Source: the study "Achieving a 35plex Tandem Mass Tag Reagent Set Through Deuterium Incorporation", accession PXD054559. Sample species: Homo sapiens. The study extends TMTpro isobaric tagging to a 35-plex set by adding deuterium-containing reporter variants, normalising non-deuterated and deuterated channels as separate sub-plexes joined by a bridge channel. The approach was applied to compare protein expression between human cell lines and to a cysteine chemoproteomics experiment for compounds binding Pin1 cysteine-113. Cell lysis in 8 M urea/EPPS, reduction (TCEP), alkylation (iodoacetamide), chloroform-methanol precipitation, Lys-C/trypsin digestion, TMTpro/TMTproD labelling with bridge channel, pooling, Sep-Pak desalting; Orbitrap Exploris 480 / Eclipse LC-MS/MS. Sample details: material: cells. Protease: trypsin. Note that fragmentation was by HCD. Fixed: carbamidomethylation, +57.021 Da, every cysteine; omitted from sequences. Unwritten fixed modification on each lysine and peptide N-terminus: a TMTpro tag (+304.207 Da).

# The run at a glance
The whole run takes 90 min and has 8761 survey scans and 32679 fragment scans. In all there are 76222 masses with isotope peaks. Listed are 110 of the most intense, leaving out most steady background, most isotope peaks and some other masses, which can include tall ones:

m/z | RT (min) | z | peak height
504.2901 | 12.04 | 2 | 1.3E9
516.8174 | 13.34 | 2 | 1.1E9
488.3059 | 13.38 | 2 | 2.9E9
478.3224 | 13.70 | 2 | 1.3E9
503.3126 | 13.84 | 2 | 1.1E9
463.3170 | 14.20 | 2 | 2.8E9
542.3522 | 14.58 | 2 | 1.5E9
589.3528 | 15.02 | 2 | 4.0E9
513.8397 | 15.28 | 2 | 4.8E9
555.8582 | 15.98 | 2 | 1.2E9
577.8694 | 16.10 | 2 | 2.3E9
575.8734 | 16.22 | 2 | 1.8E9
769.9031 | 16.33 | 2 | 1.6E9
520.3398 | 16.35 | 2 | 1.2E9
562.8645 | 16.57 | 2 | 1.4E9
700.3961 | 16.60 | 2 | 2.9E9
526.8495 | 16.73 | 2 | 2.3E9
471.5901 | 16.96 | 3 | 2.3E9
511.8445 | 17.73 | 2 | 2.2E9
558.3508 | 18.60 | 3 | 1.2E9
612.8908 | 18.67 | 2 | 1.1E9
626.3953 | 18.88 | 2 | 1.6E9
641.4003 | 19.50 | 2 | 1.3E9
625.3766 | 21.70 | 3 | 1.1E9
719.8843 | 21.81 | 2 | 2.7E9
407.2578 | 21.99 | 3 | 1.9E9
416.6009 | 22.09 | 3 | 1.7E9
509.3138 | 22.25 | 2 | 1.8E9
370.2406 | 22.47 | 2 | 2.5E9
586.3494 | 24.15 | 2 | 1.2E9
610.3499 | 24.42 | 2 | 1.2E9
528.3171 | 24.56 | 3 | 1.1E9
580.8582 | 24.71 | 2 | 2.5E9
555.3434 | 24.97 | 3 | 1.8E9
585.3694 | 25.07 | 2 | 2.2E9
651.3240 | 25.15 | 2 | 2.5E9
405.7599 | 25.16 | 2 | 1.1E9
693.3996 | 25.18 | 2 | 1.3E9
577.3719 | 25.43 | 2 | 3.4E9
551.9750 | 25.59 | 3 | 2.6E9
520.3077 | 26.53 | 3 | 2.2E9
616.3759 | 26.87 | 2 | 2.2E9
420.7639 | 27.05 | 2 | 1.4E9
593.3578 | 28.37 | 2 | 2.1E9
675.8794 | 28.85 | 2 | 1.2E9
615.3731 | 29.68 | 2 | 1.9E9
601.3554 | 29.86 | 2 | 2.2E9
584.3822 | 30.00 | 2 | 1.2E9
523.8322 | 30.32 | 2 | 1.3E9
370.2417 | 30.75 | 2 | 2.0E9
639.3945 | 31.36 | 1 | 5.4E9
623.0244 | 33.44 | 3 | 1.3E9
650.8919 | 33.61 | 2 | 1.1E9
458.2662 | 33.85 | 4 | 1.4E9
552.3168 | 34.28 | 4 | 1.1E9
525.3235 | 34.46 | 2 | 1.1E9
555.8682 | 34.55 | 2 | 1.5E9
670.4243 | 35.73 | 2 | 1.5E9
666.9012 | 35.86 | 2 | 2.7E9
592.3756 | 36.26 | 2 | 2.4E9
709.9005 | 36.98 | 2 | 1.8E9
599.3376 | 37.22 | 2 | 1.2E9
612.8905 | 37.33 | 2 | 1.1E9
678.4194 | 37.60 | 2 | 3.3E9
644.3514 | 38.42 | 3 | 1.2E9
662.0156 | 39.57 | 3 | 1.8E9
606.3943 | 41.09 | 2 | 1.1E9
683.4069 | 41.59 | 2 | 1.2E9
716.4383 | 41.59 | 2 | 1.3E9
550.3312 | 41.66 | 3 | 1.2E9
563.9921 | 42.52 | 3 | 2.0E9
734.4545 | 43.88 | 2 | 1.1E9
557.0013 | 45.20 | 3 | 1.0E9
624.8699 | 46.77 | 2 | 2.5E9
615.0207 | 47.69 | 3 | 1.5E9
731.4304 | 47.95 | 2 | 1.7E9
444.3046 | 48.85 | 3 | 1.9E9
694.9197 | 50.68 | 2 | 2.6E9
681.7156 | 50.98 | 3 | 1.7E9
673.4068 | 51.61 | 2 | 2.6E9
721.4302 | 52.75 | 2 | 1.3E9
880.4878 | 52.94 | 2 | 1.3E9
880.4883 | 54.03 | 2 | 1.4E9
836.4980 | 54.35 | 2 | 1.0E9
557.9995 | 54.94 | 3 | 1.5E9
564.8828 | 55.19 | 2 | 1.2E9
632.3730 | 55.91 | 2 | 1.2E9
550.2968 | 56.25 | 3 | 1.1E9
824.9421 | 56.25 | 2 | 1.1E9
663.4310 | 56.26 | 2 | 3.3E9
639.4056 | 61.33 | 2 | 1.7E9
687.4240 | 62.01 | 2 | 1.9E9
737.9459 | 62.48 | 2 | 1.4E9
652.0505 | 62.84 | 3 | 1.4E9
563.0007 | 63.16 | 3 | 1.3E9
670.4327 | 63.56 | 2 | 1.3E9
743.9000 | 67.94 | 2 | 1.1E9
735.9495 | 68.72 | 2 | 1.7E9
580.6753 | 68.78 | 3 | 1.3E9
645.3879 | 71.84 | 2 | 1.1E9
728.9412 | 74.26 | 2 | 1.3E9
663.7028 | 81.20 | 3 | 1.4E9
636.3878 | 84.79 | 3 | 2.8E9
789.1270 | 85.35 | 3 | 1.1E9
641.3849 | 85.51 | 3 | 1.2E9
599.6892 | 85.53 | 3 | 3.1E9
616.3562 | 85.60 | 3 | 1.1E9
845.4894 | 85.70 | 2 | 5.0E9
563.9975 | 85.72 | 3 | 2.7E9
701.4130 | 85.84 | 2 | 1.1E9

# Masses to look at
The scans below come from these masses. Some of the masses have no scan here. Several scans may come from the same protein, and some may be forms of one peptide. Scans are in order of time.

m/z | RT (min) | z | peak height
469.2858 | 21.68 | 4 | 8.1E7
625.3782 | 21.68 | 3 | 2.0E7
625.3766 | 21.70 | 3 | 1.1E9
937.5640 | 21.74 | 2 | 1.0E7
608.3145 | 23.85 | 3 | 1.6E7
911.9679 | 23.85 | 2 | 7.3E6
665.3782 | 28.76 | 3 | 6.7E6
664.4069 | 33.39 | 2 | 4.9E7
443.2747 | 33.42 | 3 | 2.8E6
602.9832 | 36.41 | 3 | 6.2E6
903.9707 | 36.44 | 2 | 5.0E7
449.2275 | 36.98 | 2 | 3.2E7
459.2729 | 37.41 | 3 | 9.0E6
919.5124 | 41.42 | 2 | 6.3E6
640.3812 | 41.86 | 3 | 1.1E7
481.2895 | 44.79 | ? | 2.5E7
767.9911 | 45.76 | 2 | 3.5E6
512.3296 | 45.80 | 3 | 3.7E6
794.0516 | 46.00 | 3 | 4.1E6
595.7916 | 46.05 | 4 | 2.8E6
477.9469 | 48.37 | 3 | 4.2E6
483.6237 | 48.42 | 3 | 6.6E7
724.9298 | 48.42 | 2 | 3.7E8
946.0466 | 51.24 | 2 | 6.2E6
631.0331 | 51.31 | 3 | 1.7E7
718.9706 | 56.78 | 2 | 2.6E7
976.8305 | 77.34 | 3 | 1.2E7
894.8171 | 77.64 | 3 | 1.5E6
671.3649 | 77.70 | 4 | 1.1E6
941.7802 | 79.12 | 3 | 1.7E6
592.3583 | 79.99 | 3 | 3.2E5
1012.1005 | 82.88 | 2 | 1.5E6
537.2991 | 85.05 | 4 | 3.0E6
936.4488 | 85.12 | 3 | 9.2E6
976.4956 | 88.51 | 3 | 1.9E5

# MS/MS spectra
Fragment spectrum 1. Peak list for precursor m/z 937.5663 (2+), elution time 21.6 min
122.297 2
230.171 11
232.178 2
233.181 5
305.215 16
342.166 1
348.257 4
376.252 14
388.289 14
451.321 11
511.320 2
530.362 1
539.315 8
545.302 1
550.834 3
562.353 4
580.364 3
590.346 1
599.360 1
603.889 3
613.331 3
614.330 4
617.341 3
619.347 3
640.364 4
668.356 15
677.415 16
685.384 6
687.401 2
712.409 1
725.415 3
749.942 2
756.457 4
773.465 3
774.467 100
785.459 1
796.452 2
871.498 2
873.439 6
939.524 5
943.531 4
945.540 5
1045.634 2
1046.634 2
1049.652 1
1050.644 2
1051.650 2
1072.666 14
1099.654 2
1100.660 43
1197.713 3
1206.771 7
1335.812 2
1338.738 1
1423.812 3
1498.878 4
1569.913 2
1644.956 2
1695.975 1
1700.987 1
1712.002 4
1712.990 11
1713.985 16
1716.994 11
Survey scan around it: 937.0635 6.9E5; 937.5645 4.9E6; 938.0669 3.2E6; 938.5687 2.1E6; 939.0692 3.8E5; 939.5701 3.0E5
Peak assignments:
451.321 y1 +K
580.364 y2 +E
677.415 y3 +P
774.467 y4 +P
1206.771 y5 +K
603.889 y5 2+
1335.812 y6 +E
1498.878 y7 +Y
749.942 y7 2+
376.252 b1 +A
539.315 b2 +Y
668.356 b3 +E
1100.660 b4 +K
550.834 b4 2+
1197.713 b5 +P
599.360 b5 2+
1423.812 b7 +PE
712.409 b7 2+
562.353 y2-H2O
756.457 y4-H2O
348.257 a1
511.320 a2
640.364 a3
1072.666 a4
530.362 int. KP
725.415 int. YEK
305.215 whole tag
Suggested sequence: AYEKPPEK (0.99)
Source protein: Interleukin enhancer-binding factor 2 (ILF2, Q12905)

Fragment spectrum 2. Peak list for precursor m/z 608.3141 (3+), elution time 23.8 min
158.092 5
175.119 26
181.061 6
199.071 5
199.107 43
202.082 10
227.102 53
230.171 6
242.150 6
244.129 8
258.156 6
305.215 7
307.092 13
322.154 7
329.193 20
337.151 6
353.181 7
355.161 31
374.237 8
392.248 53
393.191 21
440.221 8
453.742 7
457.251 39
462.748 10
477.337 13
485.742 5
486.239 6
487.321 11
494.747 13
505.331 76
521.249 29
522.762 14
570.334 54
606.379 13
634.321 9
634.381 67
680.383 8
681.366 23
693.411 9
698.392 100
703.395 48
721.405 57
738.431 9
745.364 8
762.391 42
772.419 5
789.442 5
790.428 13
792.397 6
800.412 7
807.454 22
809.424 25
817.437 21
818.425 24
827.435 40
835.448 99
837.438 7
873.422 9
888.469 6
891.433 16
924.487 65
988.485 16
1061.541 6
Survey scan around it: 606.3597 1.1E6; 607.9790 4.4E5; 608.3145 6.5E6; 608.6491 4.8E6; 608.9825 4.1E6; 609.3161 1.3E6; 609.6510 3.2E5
Peak assignments:
175.119 y1 +R
322.154 y2 +M[Oxidation]
393.191 y3 +A
521.249 y4 +Q
762.391 y6 +QL
891.433 y7 +E
988.485 y8 +P
494.747 y8 2+
392.248 b1 +S
505.331 b2 +L
721.405 b4 +ES
835.448 b5 +N
1061.541 b7 +PE
158.092 y1-NH3
258.156 y2-CH4SO
329.193 y3-CH4SO
457.251 y4-CH4SO
570.334 y5-CH4SO
698.392 y6-CH4SO
745.364 y6-NH3
827.435 y7-CH4SO
873.422 y7-H2O
924.487 y8-CH4SO
462.748 y8-CH4SO 2+
485.742 y8-H2O 2+
486.239 y8-NH3 2+
487.321 b2-H2O
703.395 b4-H2O
817.437 b5-H2O
818.425 b5-NH3
477.337 a2
606.379 a3
693.411 a4
807.454 a5
199.107 int. PE-CO
202.082 int. SN
227.102 int. PE
242.150 int. QL
337.151 int. PEQ-H2O
355.161 int. PEQ
305.215 whole tag
Suggested sequence: SLESNPEQLQAM[Oxidation]R (0.99)
Source protein: Helicase MOV-10 (MOV10, Q9HCE1)

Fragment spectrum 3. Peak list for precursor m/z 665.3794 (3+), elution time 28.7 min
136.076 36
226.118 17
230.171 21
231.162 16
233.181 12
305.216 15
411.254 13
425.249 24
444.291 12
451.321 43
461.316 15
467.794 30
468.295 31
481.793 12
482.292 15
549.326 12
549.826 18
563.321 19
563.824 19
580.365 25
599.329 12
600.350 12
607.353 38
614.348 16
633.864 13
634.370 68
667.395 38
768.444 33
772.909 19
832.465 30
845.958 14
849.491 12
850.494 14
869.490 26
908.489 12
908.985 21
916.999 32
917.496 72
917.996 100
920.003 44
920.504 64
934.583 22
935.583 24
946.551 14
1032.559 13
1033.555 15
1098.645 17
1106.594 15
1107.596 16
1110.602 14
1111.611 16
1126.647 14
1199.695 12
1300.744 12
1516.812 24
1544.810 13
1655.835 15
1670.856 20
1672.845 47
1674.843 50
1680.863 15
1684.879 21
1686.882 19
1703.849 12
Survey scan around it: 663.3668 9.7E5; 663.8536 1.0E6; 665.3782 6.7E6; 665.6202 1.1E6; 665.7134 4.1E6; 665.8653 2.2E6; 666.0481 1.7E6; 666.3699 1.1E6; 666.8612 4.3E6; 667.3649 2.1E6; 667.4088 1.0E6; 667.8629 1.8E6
Peak assignments:
451.321 y1 +K
580.365 y2 +E
667.395 y3 +S
768.444 y4 +T
869.490 y5 +T
1032.559 y6 +Y
461.316 b1 +R
231.162 b1 2+
849.491 b4 +YPQ
425.249 b4 2+
481.793 b5 2+ +I
563.321 b6 2+ +Y
607.353 b2-NH3
832.465 b4-NH3
136.076 imm Y
305.216 whole tag
482.292 b5 2+ isotope
563.824 b6 2+ isotope
1033.555 y6 isotope
Suggested sequence: RYPQIYTTSEK (0.99)
Source protein: ATPase family AAA domain-containing protein 2 (ATAD2, Q6PL18)

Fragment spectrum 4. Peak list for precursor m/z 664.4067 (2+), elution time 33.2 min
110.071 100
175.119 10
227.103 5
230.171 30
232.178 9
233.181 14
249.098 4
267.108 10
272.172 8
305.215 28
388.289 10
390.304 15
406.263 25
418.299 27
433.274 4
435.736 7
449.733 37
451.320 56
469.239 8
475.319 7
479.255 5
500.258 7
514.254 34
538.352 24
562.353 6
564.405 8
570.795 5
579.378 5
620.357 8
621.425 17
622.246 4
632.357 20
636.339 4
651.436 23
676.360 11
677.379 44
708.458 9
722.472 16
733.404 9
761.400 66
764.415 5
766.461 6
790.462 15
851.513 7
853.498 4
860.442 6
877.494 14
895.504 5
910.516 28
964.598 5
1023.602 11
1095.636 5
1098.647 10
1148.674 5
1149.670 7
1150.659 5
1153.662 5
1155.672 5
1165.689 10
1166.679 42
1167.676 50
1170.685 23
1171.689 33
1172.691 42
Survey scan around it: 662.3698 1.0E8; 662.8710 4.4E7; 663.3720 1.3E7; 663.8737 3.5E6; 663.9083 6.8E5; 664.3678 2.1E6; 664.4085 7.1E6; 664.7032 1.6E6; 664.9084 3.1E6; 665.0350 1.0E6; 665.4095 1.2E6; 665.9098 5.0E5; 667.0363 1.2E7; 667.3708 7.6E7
Peak assignments:
451.320 y1 +K
538.352 y2 +S
651.436 y3 +I
766.461 y4 +D
853.498 y5 +S
910.516 y6 +G
418.299 b1 +L
475.319 b2 +G
562.353 b3 +S
677.379 b4 +D
790.462 b5 +I
877.494 b6 +S
390.304 a1
305.215 whole tag
Suggested sequence: LGSDISK (0.98)
Source protein: Helicase MOV-10 (MOV10, Q9HCE1)

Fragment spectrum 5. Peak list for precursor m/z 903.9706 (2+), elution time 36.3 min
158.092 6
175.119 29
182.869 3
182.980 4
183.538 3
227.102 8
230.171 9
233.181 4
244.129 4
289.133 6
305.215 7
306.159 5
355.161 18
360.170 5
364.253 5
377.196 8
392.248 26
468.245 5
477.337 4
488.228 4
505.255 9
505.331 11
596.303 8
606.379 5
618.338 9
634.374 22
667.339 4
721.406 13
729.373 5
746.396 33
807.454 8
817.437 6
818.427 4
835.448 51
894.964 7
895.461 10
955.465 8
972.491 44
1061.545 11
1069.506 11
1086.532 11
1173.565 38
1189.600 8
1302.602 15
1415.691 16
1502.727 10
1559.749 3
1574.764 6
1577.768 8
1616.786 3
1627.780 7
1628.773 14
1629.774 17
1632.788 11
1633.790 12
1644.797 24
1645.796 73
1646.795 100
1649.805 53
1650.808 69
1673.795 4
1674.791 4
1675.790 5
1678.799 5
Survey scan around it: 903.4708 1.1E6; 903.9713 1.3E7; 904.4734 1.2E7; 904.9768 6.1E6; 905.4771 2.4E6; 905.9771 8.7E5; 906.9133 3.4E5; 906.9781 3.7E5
Against scan 2, the neutral mass is about 15.99 Da lighter. Shared peaks include scan 2's b1, b2, b4, b5, b7 and y1. Shifted by that mass: that scan's y2 to 306.159, y3 to 377.196, y4 to 505.255, y6 to 746.396, y8 to 972.491.
Peak assignments:
175.119 y1 +R
306.159 y2 +M
377.196 y3 +A
505.255 y4 +Q
618.338 y5 +L
746.396 y6 +Q
972.491 y8 +PE
1086.532 y9 +N
1173.565 y10 +S
1302.602 y11 +E
1415.691 y12 +L
392.248 b1 +S
505.331 b2 +L
634.374 b3 +E
721.406 b4 +S
835.448 b5 +N
1061.545 b7 +PE
1189.600 b8 +Q
158.092 y1-NH3
289.133 y2-NH3
360.170 y3-NH3
488.228 y4-NH3
729.373 y6-NH3
955.465 y8-NH3
1069.506 y9-NH3
817.437 b5-H2O
818.427 b5-NH3
364.253 a1
477.337 a2
606.379 a3
807.454 a5
894.964 precursor-H2O 2+
895.461 precursor-NH3 2+
227.102 int. PE
355.161 int. PEQ
468.245 int. PEQL
596.303 int. PEQLQ
667.339 int. PEQLQA
305.215 whole tag
Suggested sequence: SLESNPEQLQAMR (0.99)
Source protein: Helicase MOV-10 (MOV10, Q9HCE1)

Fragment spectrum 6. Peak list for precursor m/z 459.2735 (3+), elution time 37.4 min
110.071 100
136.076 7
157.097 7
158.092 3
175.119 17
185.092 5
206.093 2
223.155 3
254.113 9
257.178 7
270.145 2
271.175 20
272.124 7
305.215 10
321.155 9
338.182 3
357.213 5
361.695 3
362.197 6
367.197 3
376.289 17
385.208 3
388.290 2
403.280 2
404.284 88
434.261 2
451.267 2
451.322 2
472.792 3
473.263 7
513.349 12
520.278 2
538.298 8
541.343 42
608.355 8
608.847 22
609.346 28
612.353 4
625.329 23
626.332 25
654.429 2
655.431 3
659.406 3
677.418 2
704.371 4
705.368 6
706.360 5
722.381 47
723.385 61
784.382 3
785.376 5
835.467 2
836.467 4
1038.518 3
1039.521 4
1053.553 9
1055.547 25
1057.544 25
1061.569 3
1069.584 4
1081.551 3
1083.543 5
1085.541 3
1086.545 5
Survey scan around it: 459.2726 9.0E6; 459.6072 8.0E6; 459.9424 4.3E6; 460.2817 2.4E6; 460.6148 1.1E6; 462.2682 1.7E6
Peak assignments:
175.119 y1 +R
338.182 y2 +Y
451.267 y3 +I
538.298 y4 +S
625.329 y5 +S
722.381 y6 +P
361.695 y6 2+
835.467 y7 +L
404.284 b1 +V
541.343 b2 +H
271.175 b2 2+
654.429 b3 +L
158.092 y1-NH3
321.155 y2-NH3
704.371 y6-H2O
376.289 a1
513.349 a2
157.097 int. PS-CO
185.092 int. PS
254.113 int. PSS-H2O
272.124 int. PSS
385.208 int. LPSS
110.071 imm H
136.076 imm Y
305.215 whole tag
Suggested sequence: VHLPSSIYR (0.99)
Source protein: Helicase MOV-10 (MOV10, Q9HCE1)

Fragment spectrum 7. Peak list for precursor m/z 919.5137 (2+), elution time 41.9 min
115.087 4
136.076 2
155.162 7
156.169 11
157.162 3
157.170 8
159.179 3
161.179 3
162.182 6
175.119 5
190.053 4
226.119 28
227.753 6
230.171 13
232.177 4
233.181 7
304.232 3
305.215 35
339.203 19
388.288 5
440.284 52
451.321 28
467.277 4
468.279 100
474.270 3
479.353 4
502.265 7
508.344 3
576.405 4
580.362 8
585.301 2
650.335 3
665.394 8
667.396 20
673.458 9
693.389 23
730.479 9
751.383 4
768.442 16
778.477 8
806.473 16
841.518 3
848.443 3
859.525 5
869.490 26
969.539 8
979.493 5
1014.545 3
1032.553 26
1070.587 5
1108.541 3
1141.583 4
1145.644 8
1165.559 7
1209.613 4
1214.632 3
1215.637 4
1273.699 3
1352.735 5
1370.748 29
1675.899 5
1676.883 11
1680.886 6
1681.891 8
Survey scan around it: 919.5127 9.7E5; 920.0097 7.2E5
Against scan 3, the neutral mass is about 156.10 Da lighter. Shared peaks include that scan's y1, y2, y3, y4, y5 and y6. Shifted by that mass: scan 3's b4 to 693.389 (b3 here).
Peak assignments:
451.321 y1 +K
580.362 y2 +E
667.396 y3 +S
768.442 y4 +T
869.490 y5 +T
1032.553 y6 +Y
1145.644 y7 +I
1273.699 y8 +Q
1370.748 y9 +P
468.279 b1 +Y
693.389 b3 +PQ
806.473 b4 +I
969.539 b5 +Y
1070.587 b6 +T
1014.545 y6-H2O
1352.735 y9-H2O
440.284 a1
665.394 a3
778.477 a4
226.119 int. PQ
339.203 int. PQI
502.265 int. PQIY
136.076 imm Y
305.215 whole tag
Suggested sequence: YPQIYTTSEK (0.99)
Source protein: ATPase family AAA domain-containing protein 2 (ATAD2, Q6PL18)

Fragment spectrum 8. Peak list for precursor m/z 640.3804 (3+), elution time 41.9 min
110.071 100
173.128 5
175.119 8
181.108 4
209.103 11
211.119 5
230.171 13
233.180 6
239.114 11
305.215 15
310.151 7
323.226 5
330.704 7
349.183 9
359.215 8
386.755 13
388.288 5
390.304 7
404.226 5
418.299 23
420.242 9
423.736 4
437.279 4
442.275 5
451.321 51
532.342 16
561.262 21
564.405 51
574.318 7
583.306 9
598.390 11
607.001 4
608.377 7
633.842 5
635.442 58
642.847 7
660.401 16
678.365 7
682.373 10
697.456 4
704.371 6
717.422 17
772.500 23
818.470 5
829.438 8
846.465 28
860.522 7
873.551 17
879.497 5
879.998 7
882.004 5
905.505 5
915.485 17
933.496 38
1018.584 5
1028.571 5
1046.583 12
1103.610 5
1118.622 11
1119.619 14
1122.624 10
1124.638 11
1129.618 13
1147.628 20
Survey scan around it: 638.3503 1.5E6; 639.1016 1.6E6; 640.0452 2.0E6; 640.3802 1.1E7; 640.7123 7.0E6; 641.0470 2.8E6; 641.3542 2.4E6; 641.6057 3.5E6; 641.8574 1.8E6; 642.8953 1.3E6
Peak assignments:
451.321 y1 +K
564.405 y2 +L
635.442 y3 +A
772.500 y4 +H
386.755 y4 2+
873.551 y5 +T
437.279 y5 2+
418.299 b1 +I
532.342 b2 +N
660.401 b3 +Q
717.422 b4 +G
846.465 b5 +E
933.496 b6 +S
1046.583 b7 +I
1147.628 b8 +T
642.847 b9 2+ +H
678.365 b10 2+ +A
829.438 b5-NH3
915.485 b6-H2O
1028.571 b7-H2O
1129.618 b8-H2O
633.842 b9-H2O 2+
390.304 a1
818.470 a5
905.505 a6
1018.584 a7
181.108 int. HA-CO
209.103 int. HA
211.119 int. TH-CO
239.114 int. TH
310.151 int. THA
110.071 imm H
305.215 whole tag
Suggested sequence: INQGESITHALK (0.99)
Source protein: Adenylyl cyclase-associated protein 1 (CAP1, Q01518)

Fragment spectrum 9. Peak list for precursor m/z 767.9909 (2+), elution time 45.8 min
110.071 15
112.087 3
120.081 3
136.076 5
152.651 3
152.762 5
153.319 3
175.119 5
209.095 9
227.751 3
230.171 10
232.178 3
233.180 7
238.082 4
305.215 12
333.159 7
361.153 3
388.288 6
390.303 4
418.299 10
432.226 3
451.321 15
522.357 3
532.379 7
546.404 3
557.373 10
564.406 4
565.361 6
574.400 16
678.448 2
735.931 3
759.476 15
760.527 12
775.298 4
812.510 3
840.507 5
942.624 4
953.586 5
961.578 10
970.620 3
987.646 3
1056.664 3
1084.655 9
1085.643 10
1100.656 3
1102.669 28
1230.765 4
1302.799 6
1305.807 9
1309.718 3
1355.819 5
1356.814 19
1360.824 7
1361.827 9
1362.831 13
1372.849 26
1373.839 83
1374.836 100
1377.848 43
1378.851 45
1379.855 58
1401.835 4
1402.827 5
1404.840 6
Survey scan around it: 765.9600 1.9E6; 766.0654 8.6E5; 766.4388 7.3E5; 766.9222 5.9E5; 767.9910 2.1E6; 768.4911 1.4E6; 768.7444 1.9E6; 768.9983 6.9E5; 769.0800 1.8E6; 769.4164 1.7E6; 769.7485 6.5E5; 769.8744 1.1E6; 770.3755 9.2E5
Peak assignments:
451.321 y1 +K
565.361 y2 +N
678.448 y3 +I
961.578 y5 +PW
418.299 b1 +I
574.400 b2 +R
970.620 b5 +PWI
1084.655 b6 +N
1100.656 y6-NH3
557.373 b2-NH3
840.507 b4-NH3
953.586 b5-NH3
390.303 a1
546.404 a2
942.624 a5
1056.664 a6
759.476 precursor-NH3 2+
112.087 imm R-NH3
305.215 whole tag
Suggested sequence: IRPWINK (0.95)
Source protein: RNA-binding protein 25 (RBM25, P49756)

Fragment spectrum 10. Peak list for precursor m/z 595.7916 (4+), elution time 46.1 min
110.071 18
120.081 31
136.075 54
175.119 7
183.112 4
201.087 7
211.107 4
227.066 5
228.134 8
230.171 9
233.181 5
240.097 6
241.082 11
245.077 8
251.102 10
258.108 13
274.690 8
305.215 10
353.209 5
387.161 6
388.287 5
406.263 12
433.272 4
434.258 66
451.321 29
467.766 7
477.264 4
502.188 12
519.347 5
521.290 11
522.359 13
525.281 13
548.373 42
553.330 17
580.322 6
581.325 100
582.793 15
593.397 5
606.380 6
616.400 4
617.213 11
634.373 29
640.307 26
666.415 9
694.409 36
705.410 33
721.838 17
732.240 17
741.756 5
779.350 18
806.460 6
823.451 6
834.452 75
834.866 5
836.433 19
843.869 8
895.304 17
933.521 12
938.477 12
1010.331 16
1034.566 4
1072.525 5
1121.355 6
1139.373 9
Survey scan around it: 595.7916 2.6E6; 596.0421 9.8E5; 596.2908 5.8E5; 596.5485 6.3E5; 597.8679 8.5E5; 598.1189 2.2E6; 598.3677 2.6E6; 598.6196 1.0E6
Peak assignments:
451.321 y1 +K
548.373 y2 +P
274.690 y2 2+
467.766 y5 2+ +RDD
525.281 y6 2+ +D
582.793 y7 2+ +D
640.307 y8 2+ +D
721.838 y9 2+ +Y
779.350 y10 2+ +D
843.869 y11 2+ +E
434.258 b1 +E
581.325 b2 +F
694.409 b3 +L
823.451 b4 +E
938.477 b5 +D
834.866 y11-H2O 2+
406.263 a1
553.330 a2
666.415 a3
227.066 int. ED-H2O
245.077 int. ED
387.161 int. DDR
502.188 int. DDDR
120.081 imm F
136.075 imm Y
305.215 whole tag
Suggested sequence: EFLEDYDDDRDDPK (0.99)
Source protein: RNA-binding protein 25 (RBM25, P49756)

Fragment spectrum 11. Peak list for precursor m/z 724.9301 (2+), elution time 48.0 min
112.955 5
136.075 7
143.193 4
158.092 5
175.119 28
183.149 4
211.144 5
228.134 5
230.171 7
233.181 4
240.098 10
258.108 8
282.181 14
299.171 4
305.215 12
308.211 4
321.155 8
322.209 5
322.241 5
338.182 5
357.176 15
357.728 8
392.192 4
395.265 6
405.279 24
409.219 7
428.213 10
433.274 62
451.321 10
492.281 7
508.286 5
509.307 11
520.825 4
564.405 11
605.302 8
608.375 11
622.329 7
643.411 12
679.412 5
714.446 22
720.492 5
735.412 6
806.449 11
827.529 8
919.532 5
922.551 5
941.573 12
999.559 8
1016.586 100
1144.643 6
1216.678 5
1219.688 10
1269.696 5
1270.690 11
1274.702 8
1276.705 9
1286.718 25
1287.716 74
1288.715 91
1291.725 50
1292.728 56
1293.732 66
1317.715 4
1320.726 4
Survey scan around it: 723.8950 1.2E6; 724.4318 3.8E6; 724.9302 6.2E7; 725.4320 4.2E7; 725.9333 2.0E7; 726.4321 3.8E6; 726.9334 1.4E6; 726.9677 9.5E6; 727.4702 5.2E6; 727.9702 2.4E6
Peak assignments:
175.119 y1 +R
338.182 y2 +Y
409.219 y3 +A
508.286 y4 +V
622.329 y5 +N
735.412 y6 +L
806.449 y7 +A
919.532 y8 +L
1016.586 y9 +P
433.274 b1 +Q
643.411 b3 +PL
714.446 b4 +A
827.529 b5 +L
941.573 b6 +N
158.092 y1-NH3
321.155 y2-NH3
392.192 y3-NH3
605.302 y5-NH3
999.559 y9-NH3
405.279 a1
282.181 int. PLA
299.171 int. ALN
395.265 int. PLAL
509.307 int. PLALN
608.375 int. PLALNV
136.075 imm Y
305.215 whole tag
Suggested sequence: QPLALNVAYR (0.99)
Source protein: Interleukin enhancer-binding factor 2 (ILF2, Q12905)

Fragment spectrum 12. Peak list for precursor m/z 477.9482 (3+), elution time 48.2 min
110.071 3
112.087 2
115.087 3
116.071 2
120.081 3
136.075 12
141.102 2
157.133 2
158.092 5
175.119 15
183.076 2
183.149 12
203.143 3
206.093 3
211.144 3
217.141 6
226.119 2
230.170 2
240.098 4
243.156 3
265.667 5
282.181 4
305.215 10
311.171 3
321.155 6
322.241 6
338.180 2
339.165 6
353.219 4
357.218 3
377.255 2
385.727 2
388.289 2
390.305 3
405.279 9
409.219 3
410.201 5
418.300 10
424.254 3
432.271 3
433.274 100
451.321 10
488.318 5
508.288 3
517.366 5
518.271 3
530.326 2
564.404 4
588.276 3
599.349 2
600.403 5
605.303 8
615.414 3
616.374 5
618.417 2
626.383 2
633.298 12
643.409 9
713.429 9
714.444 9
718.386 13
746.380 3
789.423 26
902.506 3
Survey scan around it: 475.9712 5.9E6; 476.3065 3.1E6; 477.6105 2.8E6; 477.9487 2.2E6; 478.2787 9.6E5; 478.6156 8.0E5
Compared with scan 11, this peptide measures about 17.02 Da lighter. Shared peaks include that scan's b1, b3, b4, y1, y2, y3 and y4. Shifted by that mass: that scan's y5 to 605.303, y6 to 718.386, y7 to 789.423, y8 to 902.506.
Peak assignments:
175.119 y1 +R
338.180 y2 +Y
409.219 y3 +A
508.288 y4 +V
605.303 y5 +N[Ammonia-loss]
718.386 y6 +L
789.423 y7 +A
902.506 y8 +L
433.274 b1 +Q
530.326 b2 +P
643.409 b3 +L
714.444 b4 +A
158.092 y1-NH3
321.155 y2-NH3
588.276 y5-NH3
626.383 b3-NH3
405.279 a1
615.414 a3
183.149 int. PL-CO
211.144 int. PL
282.181 int. PLA
112.087 imm R-NH3
136.075 imm Y
305.215 whole tag
Suggested sequence: QPLALN[Ammonia-loss]VAYR (0.75)
Source protein: Interleukin enhancer-binding factor 2 (ILF2, Q12905), if the peptide is right

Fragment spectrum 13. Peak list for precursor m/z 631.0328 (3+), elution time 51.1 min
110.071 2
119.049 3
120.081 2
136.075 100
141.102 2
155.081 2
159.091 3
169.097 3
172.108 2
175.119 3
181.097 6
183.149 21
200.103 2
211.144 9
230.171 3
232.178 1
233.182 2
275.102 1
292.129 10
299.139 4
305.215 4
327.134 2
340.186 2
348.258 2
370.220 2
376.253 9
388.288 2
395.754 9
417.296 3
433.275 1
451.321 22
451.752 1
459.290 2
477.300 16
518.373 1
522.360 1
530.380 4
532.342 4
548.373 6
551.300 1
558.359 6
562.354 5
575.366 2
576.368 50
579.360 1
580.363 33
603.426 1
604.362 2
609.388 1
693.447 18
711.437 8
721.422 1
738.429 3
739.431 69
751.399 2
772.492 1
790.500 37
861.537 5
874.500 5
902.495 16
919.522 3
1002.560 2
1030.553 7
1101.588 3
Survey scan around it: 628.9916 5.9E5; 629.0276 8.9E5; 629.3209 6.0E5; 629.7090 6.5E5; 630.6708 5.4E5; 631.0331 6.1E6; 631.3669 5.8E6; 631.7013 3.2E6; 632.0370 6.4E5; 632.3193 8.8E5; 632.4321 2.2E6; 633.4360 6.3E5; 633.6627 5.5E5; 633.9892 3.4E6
Peak assignments:
451.321 y1 +K
580.363 y2 +E
693.447 y3 +L
790.500 y4 +P
395.754 y4 2+
861.537 y5 +A
376.253 b1 +A
477.300 b2 +T
576.368 b3 +V
739.431 b4 +Y
902.495 b5 +Y
1030.553 b6 +Q
1101.588 b7 +A
562.354 y2-H2O
772.492 y4-H2O
459.290 b2-H2O
558.359 b3-H2O
721.422 b4-H2O
348.258 a1
548.373 a3
711.437 a4
874.500 a5
1002.560 a6
141.102 int. AP-CO
169.097 int. AP
172.108 int. QA-CO
183.149 int. PL-CO
200.103 int. QA
211.144 int. PL
292.129 int. YQ
299.139 int. YY-CO
327.134 int. YY
340.186 int. PLE
136.075 imm Y
305.215 whole tag
Suggested sequence: ATVYYQAPLEK (0.99)
Source protein: ATPase family AAA domain-containing protein 2 (ATAD2, Q6PL18)

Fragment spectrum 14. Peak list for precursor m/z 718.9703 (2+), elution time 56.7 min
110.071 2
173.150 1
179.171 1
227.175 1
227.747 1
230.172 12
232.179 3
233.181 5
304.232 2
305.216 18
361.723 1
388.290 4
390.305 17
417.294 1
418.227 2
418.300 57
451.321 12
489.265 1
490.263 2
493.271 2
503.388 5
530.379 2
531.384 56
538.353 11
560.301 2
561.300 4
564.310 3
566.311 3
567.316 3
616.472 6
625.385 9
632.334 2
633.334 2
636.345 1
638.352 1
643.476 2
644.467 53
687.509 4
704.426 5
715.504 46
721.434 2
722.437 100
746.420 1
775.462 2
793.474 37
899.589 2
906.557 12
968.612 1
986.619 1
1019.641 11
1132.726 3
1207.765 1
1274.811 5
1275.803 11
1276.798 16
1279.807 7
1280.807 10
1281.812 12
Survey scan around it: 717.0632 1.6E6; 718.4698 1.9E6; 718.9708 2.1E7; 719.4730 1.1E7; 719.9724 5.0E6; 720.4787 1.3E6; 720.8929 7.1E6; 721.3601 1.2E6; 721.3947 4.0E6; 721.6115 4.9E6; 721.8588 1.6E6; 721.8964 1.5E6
Peak assignments:
451.321 y1 +K
538.353 y2 +S
625.385 y3 +S
722.437 y4 +P
361.723 y4 2+
793.474 y5 +A
906.557 y6 +L
1019.641 y7 +L
418.300 b1 +L
531.384 b2 +L
644.467 b3 +L
715.504 b4 +A
899.589 b6 +PS
986.619 b7 +S
704.426 y4-H2O
775.462 y5-H2O
968.612 b7-H2O
390.305 a1
503.388 a2
616.472 a3
687.509 a4
227.175 int. LL
305.216 whole tag
Suggested sequence: LLLAPSSK (0.99)
Source protein: Helicase MOV-10 (MOV10, Q9HCE1)

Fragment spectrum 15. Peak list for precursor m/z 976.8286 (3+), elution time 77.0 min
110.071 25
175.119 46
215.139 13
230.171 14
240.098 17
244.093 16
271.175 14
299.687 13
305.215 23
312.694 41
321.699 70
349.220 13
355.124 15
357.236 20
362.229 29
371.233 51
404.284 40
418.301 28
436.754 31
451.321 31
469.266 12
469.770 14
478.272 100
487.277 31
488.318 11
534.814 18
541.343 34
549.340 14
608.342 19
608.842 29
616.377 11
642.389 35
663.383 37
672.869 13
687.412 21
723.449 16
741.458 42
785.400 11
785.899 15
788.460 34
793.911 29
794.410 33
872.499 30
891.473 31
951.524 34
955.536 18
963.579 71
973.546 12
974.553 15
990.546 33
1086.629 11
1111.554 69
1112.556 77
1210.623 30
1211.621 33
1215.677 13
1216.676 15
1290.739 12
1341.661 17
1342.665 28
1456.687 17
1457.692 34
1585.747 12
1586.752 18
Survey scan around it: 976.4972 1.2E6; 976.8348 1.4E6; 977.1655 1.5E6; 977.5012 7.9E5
Peak assignments:
175.119 y1 +R
488.318 y4 +TLV
616.377 y5 +Q
687.412 y6 +A
788.460 y7 +T
951.524 y8 +Y
1111.554 y9 +C
1210.623 y10 +V
1341.661 y11 +M
1456.687 y12 +D
404.284 b1 +V
541.343 b2 +H
271.175 b2 2+
642.389 b3 +T
321.699 b3 2+
741.458 b4 +V
371.233 b4 2+
872.499 b5 +M
436.754 b5 2+
973.546 b6 +T
487.277 b6 2+
1086.629 b7 +L
1215.677 b8 +E
608.342 b8 2+
793.911 b11 2+ +QQD
299.687 y5-H2O 2+
312.694 b3-H2O 2+
723.449 b4-H2O
362.229 b4-H2O 2+
955.536 b6-H2O
478.272 b6-H2O 2+
534.814 b7-H2O 2+
785.400 b11-NH3 2+
215.139 int. TL
244.093 int. QD
110.071 imm H
305.215 whole tag
608.842 b8 2+ isotope
785.899 b11-NH3 2+ isotope
794.410 b11 2+ isotope
974.553 b6 isotope
1112.556 y9 isotope
1211.621 y10 isotope
1216.676 b8 isotope
1342.665 y11 isotope
1457.692 y12 isotope
Suggested sequence: VHTVMTLEQQDMVCYTAQTLVR with an M+1 precursor (0.75); VHTVMTLEQQ[Deamidated]DMVCYTAQTLVR (0.10); VHTVMTLEQ[Deamidated]QDMVCYTAQTLVR (0.05)
Source protein: Interleukin enhancer-binding factor 2 (ILF2, Q12905)

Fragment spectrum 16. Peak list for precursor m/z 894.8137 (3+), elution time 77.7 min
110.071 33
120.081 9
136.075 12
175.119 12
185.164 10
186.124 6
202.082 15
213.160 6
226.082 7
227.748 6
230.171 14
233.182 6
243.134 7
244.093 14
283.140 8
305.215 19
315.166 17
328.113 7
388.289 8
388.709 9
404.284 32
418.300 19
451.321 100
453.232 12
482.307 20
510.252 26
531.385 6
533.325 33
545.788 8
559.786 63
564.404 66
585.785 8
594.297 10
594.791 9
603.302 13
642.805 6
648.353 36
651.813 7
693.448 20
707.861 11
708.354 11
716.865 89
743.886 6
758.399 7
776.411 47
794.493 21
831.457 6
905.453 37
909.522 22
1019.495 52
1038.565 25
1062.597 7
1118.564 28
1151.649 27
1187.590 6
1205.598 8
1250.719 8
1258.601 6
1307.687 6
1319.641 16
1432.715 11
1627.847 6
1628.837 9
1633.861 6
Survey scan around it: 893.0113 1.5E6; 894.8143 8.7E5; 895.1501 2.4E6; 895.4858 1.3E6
Peak assignments:
451.321 y1 +K
564.404 y2 +L
693.448 y3 +E
794.493 y4 +T
909.522 y5 +D
1038.565 y6 +E
1151.649 y7 +I
1250.719 y8 +V
404.284 b1 +V
533.325 b2 +E
648.353 b3 +N[Deamidated]
776.411 b4 +Q
905.453 b5 +E
1019.495 b6 +N
1118.564 b7 +V
1205.598 b8 +S
1319.641 b9 +N
1432.715 b10 +L
758.399 b4-H2O
1187.590 b8-H2O
1627.847 b12-NH3
185.164 int. LV-CO
202.082 int. SN
213.160 int. LV
243.134 int. IE
244.093 int. N[Deamidated]Q
315.166 int. SNL
305.215 whole tag
1628.837 b12-NH3 isotope
Suggested sequence: VEN[Deamidated]QENVSNLVIEDTELK (0.99)
Source protein: Adenylyl cyclase-associated protein 1 (CAP1, Q01518)

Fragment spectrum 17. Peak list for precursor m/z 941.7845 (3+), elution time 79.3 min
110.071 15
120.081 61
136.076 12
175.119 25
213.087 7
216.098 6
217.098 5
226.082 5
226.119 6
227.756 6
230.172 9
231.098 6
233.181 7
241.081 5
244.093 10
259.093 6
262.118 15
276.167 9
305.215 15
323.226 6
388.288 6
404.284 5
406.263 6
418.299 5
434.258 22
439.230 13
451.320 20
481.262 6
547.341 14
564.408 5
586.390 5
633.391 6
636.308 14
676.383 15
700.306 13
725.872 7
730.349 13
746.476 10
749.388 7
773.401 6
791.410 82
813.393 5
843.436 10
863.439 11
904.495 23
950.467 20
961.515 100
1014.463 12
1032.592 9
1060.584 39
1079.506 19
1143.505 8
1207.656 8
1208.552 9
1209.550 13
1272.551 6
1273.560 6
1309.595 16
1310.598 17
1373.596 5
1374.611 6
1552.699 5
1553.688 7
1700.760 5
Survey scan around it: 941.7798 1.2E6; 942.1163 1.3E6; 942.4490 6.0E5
Peak assignments:
175.119 y1 +R
276.167 y2 +T
439.230 y3 +Y
700.306 y5 +NM[Oxidation]
813.393 y6 +L
1014.463 y8 +SN
1143.505 y9 +E
1272.551 y10 +E
1373.596 y11 +T
434.258 b1 +E
547.341 b2 +L
676.383 b3 +E
791.410 b4 +D
904.495 b5 +L
961.515 b6 +G
1060.584 b7 +V
1207.656 b8 +F
636.308 y5-CH4SO
863.439 y7-CH4SO
950.467 y8-CH4SO
1079.506 y9-CH4SO
1208.552 y10-CH4SO
1309.595 y11-CH4SO
773.401 b4-H2O
406.263 a1
1032.592 a7
213.087 int. ET-H2O
216.098 int. NE-CO
226.082 int. NE-H2O
231.098 int. ET
241.081 int. EE-H2O
244.093 int. NE
259.093 int. EE
262.118 int. FN
120.081 imm F
136.076 imm Y
305.215 whole tag
1209.550 y10-CH4SO isotope
1273.560 y10 isotope
1310.598 y11-CH4SO isotope
1374.611 y11 isotope
Suggested sequence: ELEDLGVFNETEESNLNM[Oxidation]YTR (0.99)
Source protein: ATPase family AAA domain-containing protein 2 (ATAD2, Q6PL18)

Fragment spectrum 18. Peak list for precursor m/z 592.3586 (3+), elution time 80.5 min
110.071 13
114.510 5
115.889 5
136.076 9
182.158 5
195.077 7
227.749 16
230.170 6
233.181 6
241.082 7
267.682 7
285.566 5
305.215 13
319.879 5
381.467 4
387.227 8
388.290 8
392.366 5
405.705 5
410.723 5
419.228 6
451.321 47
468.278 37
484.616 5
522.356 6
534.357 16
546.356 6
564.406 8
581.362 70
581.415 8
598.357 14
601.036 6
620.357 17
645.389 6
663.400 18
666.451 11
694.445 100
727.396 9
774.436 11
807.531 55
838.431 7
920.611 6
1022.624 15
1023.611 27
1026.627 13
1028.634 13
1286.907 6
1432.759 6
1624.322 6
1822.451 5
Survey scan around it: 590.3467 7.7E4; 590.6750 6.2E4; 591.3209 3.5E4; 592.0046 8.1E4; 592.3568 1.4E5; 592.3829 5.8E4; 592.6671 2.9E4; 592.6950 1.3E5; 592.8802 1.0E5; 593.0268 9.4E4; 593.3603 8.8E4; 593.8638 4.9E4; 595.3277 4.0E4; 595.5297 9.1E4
Peak assignments:
451.321 y1 +K
598.357 y2 +M[Oxidation]
727.396 y3 +E
468.278 b1 +Y
581.362 b2 +L
694.445 b3 +I
807.531 b4 +L
920.611 b5 +L
534.357 y2-CH4SO
663.400 y3-CH4SO
838.431 y4-NH3
419.228 y4-H2O 2+
645.389 y8-H2O 2+
666.451 a3
136.076 imm Y
305.215 whole tag
Suggested sequence: YLILLQEM[Oxidation]K (0.98)
Source protein: TBC1 domain family member 2B (TBC1D2B, Q9UPU7)

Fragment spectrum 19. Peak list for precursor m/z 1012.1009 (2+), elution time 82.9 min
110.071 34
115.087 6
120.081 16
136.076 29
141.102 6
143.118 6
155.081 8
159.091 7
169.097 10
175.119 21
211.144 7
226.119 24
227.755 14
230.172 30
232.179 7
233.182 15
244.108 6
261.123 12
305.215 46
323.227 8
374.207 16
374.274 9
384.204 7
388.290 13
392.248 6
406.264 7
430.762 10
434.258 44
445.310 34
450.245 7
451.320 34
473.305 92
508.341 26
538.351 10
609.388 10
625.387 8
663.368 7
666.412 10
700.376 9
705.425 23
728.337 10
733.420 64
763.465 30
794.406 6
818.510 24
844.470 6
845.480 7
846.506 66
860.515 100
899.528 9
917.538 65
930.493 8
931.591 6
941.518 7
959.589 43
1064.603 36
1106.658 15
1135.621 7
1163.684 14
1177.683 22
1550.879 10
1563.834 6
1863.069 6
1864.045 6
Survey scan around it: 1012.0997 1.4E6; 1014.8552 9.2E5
Peak assignments:
451.320 y1 +K
508.341 y2 +G
609.388 y3 +T
666.412 y4 +G
763.465 y5 +P
860.515 y6 +P
917.538 y7 +G
1064.603 y8 +F
1177.683 y9 +I
1550.879 y12 +PYI
473.305 b2 +PA
733.420 b4 +PY
846.506 b5 +I
959.589 b6 +I
1106.658 b7 +F
1163.684 b8 +G
899.528 y7-H2O
374.274 a1
445.310 a2
705.425 a4
818.510 a5
931.591 a6
141.102 int. AP-CO
155.081 int. GP
169.097 int. AP
261.123 int. PY
374.207 int. PYI
120.081 imm F
136.076 imm Y
305.215 whole tag
Suggested sequence: PAPYIIFGPPGTGK (0.99)
Source protein: Helicase MOV-10 (MOV10, Q9HCE1)

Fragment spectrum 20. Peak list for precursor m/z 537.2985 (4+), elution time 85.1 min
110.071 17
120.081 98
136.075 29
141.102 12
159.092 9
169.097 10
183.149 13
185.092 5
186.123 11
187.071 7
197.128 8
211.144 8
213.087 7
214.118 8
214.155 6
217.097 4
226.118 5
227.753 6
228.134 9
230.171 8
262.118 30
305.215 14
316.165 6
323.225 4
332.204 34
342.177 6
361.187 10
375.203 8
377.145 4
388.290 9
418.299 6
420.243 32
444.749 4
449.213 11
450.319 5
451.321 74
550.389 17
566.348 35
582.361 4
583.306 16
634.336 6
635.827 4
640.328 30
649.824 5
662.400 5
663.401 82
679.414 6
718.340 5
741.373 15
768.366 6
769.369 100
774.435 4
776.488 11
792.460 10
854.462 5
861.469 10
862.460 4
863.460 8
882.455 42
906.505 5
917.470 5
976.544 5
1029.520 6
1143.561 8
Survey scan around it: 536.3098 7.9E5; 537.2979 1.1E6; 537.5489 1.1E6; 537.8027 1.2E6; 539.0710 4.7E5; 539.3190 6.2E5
Peak assignments:
451.321 y1 +K
566.348 y2 +D
663.401 y3 +P
332.204 y3 2+
776.488 y4 +L
420.243 b1 +D
583.306 b2 +Y
640.328 b3 +G
769.369 b4 +E
882.455 b5 +I
1029.520 b6 +F
1143.561 b7 +N
741.373 a4
854.462 a5
183.149 int. LP-CO
185.092 int. PD-CO
186.123 int. NV-CO
187.071 int. GE
211.144 int. LP
213.087 int. PD
214.118 int. NV
228.134 int. VQ
262.118 int. FN
342.177 int. NVQ
361.187 int. FNV
375.203 int. IFN
120.081 imm F
136.075 imm Y
305.215 whole tag
Suggested sequence: DYGEIFNVQLPDK (0.99)
Source protein: ATPase family AAA domain-containing protein 2 (ATAD2, Q6PL18)

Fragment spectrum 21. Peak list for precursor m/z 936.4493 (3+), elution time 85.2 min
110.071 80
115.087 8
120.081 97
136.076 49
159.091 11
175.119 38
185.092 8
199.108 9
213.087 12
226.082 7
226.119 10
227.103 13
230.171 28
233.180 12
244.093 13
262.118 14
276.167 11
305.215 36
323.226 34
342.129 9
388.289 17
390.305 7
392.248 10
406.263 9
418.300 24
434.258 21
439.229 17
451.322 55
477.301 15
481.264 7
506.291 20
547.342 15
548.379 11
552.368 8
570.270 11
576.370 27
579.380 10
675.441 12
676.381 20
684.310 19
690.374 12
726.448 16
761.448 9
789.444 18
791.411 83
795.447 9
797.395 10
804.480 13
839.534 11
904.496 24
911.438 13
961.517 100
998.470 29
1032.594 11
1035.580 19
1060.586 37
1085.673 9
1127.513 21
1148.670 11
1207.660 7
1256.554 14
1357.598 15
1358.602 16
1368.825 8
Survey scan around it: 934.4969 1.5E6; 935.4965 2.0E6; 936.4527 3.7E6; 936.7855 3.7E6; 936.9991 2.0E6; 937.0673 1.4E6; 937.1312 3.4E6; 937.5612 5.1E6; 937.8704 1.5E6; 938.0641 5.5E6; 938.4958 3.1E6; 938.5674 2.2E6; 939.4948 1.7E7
Against scan 17, this peptide measures about 16.01 Da lighter. Recurring here: scan 17's b4, b5, b6, b7, b8, y1, y2 and y3. Shifted by that mass: that scan's y5 to 684.310, y6 to 797.395, y8 to 998.470, y9 to 1127.513, y10 to 1256.554.
Peak assignments:
175.119 y1 +R
276.167 y2 +T
439.229 y3 +Y
570.270 y4 +M
684.310 y5 +N
797.395 y6 +L
911.438 y7 +N
998.470 y8 +S
1127.513 y9 +E
1256.554 y10 +E
1357.598 y11 +T
434.258 b1 +E
547.342 b2 +L
676.381 b3 +E
791.411 b4 +D
904.496 b5 +L
961.517 b6 +G
1060.586 b7 +V
1207.660 b8 +F
406.263 a1
1032.594 a7
226.082 int. NE-H2O
244.093 int. NE
262.118 int. FN
120.081 imm F
136.076 imm Y
305.215 whole tag
1358.602 y11 isotope
Suggested sequence: ELEDLGVFNETEESNLNMYTR (0.99)
Source protein: ATPase family AAA domain-containing protein 2 (ATAD2, Q6PL18)

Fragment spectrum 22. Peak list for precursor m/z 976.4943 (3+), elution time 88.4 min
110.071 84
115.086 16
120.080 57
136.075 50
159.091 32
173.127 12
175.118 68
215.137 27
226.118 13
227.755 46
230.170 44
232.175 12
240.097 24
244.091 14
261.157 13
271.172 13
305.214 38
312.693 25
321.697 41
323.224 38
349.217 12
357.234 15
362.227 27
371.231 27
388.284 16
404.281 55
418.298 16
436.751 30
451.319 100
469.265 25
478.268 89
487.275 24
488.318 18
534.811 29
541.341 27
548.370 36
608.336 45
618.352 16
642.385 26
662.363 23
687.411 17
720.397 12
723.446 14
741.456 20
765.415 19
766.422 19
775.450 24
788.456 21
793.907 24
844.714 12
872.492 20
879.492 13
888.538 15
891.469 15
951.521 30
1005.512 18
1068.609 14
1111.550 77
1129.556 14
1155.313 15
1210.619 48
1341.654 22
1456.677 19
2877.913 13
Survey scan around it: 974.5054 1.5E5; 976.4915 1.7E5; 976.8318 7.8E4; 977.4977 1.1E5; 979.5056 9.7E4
Peak assignments:
175.118 y1 +R
488.318 y4 +TLV
687.411 y6 +AQ
788.456 y7 +T
951.521 y8 +Y
1111.550 y9 +C
1210.619 y10 +V
1341.654 y11 +M
1456.677 y12 +D
404.281 b1 +V
541.341 b2 +H
271.172 b2 2+
642.385 b3 +T
321.697 b3 2+
741.456 b4 +V
371.231 b4 2+
872.492 b5 +M
436.751 b5 2+
487.275 b6 2+ +T
608.336 b8 2+ +LE
793.907 b11 2+ +QQD
312.693 b3-H2O 2+
723.446 b4-H2O
362.227 b4-H2O 2+
478.268 b6-H2O 2+
1068.609 b7-H2O
534.811 b7-H2O 2+
215.137 int. TL
244.091 int. QD
110.071 imm H
136.075 imm Y
305.214 whole tag
Suggested sequence: VHTVMTLEQQDMVCYTAQTLVR (0.99)
Source protein: Interleukin enhancer-binding factor 2 (ILF2, Q12905)

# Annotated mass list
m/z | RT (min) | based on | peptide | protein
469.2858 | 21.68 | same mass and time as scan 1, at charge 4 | AYEKPPEK | ILF2
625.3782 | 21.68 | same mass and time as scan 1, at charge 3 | AYEKPPEK | ILF2
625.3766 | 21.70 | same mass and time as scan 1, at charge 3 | AYEKPPEK | ILF2
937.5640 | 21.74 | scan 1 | AYEKPPEK | ILF2
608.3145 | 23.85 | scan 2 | SLESNPEQLQAM[Oxidation]R | MOV10
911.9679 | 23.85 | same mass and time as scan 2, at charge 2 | SLESNPEQLQAM[Oxidation]R | MOV10
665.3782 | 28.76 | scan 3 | RYPQIYTTSEK | ATAD2
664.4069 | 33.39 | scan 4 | LGSDISK | MOV10
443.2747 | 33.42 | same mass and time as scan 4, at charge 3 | LGSDISK | MOV10
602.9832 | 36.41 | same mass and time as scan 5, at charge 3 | SLESNPEQLQAMR | MOV10
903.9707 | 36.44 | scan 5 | SLESNPEQLQAMR | MOV10
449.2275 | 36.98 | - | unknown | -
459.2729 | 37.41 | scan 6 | VHLPSSIYR | MOV10
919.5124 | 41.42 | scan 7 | YPQIYTTSEK | ATAD2
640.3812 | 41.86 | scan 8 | INQGESITHALK | CAP1
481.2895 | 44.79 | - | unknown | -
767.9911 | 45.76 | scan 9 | IRPWINK | RBM25
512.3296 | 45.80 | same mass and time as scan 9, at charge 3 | IRPWINK | RBM25
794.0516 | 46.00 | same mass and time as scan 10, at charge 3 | EFLEDYDDDRDDPK | RBM25
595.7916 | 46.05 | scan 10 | EFLEDYDDDRDDPK | RBM25
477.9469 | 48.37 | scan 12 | QPLALN[Ammonia-loss]VAYR (uncertain) | ILF2, if the peptide is right
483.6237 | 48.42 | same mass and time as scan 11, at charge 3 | QPLALNVAYR | ILF2
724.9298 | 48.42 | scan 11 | QPLALNVAYR | ILF2
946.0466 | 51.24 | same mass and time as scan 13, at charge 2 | ATVYYQAPLEK | ATAD2
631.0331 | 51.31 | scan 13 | ATVYYQAPLEK | ATAD2
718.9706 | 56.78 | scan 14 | LLLAPSSK | MOV10
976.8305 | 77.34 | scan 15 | VHTVMTLEQQDMVCYTAQTLVR with an M+1 precursor (modification uncertain) | ILF2
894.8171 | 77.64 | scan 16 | VEN[Deamidated]QENVSNLVIEDTELK | CAP1
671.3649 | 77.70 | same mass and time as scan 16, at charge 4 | VEN[Deamidated]QENVSNLVIEDTELK | CAP1
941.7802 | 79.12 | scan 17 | ELEDLGVFNETEESNLNM[Oxidation]YTR | ATAD2
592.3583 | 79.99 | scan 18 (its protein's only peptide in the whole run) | YLILLQEM[Oxidation]K | TBC1D2B (rests on one peptide)
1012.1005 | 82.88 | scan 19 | PAPYIIFGPPGTGK | MOV10
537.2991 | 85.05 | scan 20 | DYGEIFNVQLPDK | ATAD2
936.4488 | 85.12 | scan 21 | ELEDLGVFNETEESNLNMYTR | ATAD2
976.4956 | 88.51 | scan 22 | VHTVMTLEQQDMVCYTAQTLVR | ILF2

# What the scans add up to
- Scans 1, 11, 15 and 22: 3 peptides of Interleukin enhancer-binding factor 2 (ILF2, Q12905). These scans cover residues 260-269, 298-319 and 357-364 of its 390 residues. Scan 12 may belong here too.
- Scans 2, 4, 5, 6, 14 and 19: 5 peptides of Helicase MOV-10 (MOV10, Q9HCE1). These scans cover residues 95-101, 496-508, 517-530, 569-577 and 809-816 of its 1003 residues.
- Scans 3, 7, 13, 17, 20 and 21: 5 peptides of ATPase family AAA domain-containing protein 2 (ATAD2, Q6PL18). These scans cover residues 201-221, 301-311, 654-664 and 914-926 of its 1390 residues.
- Scans 8 and 16: 2 peptides of Adenylyl cyclase-associated protein 1 (CAP1, Q01518). These scans cover residues 261-272 and 331-348 of its 475 residues.
- Scans 9 and 10: 2 peptides of RNA-binding protein 25 (RBM25, P49756). These scans cover residues 498-511 and 771-777 of its 843 residues.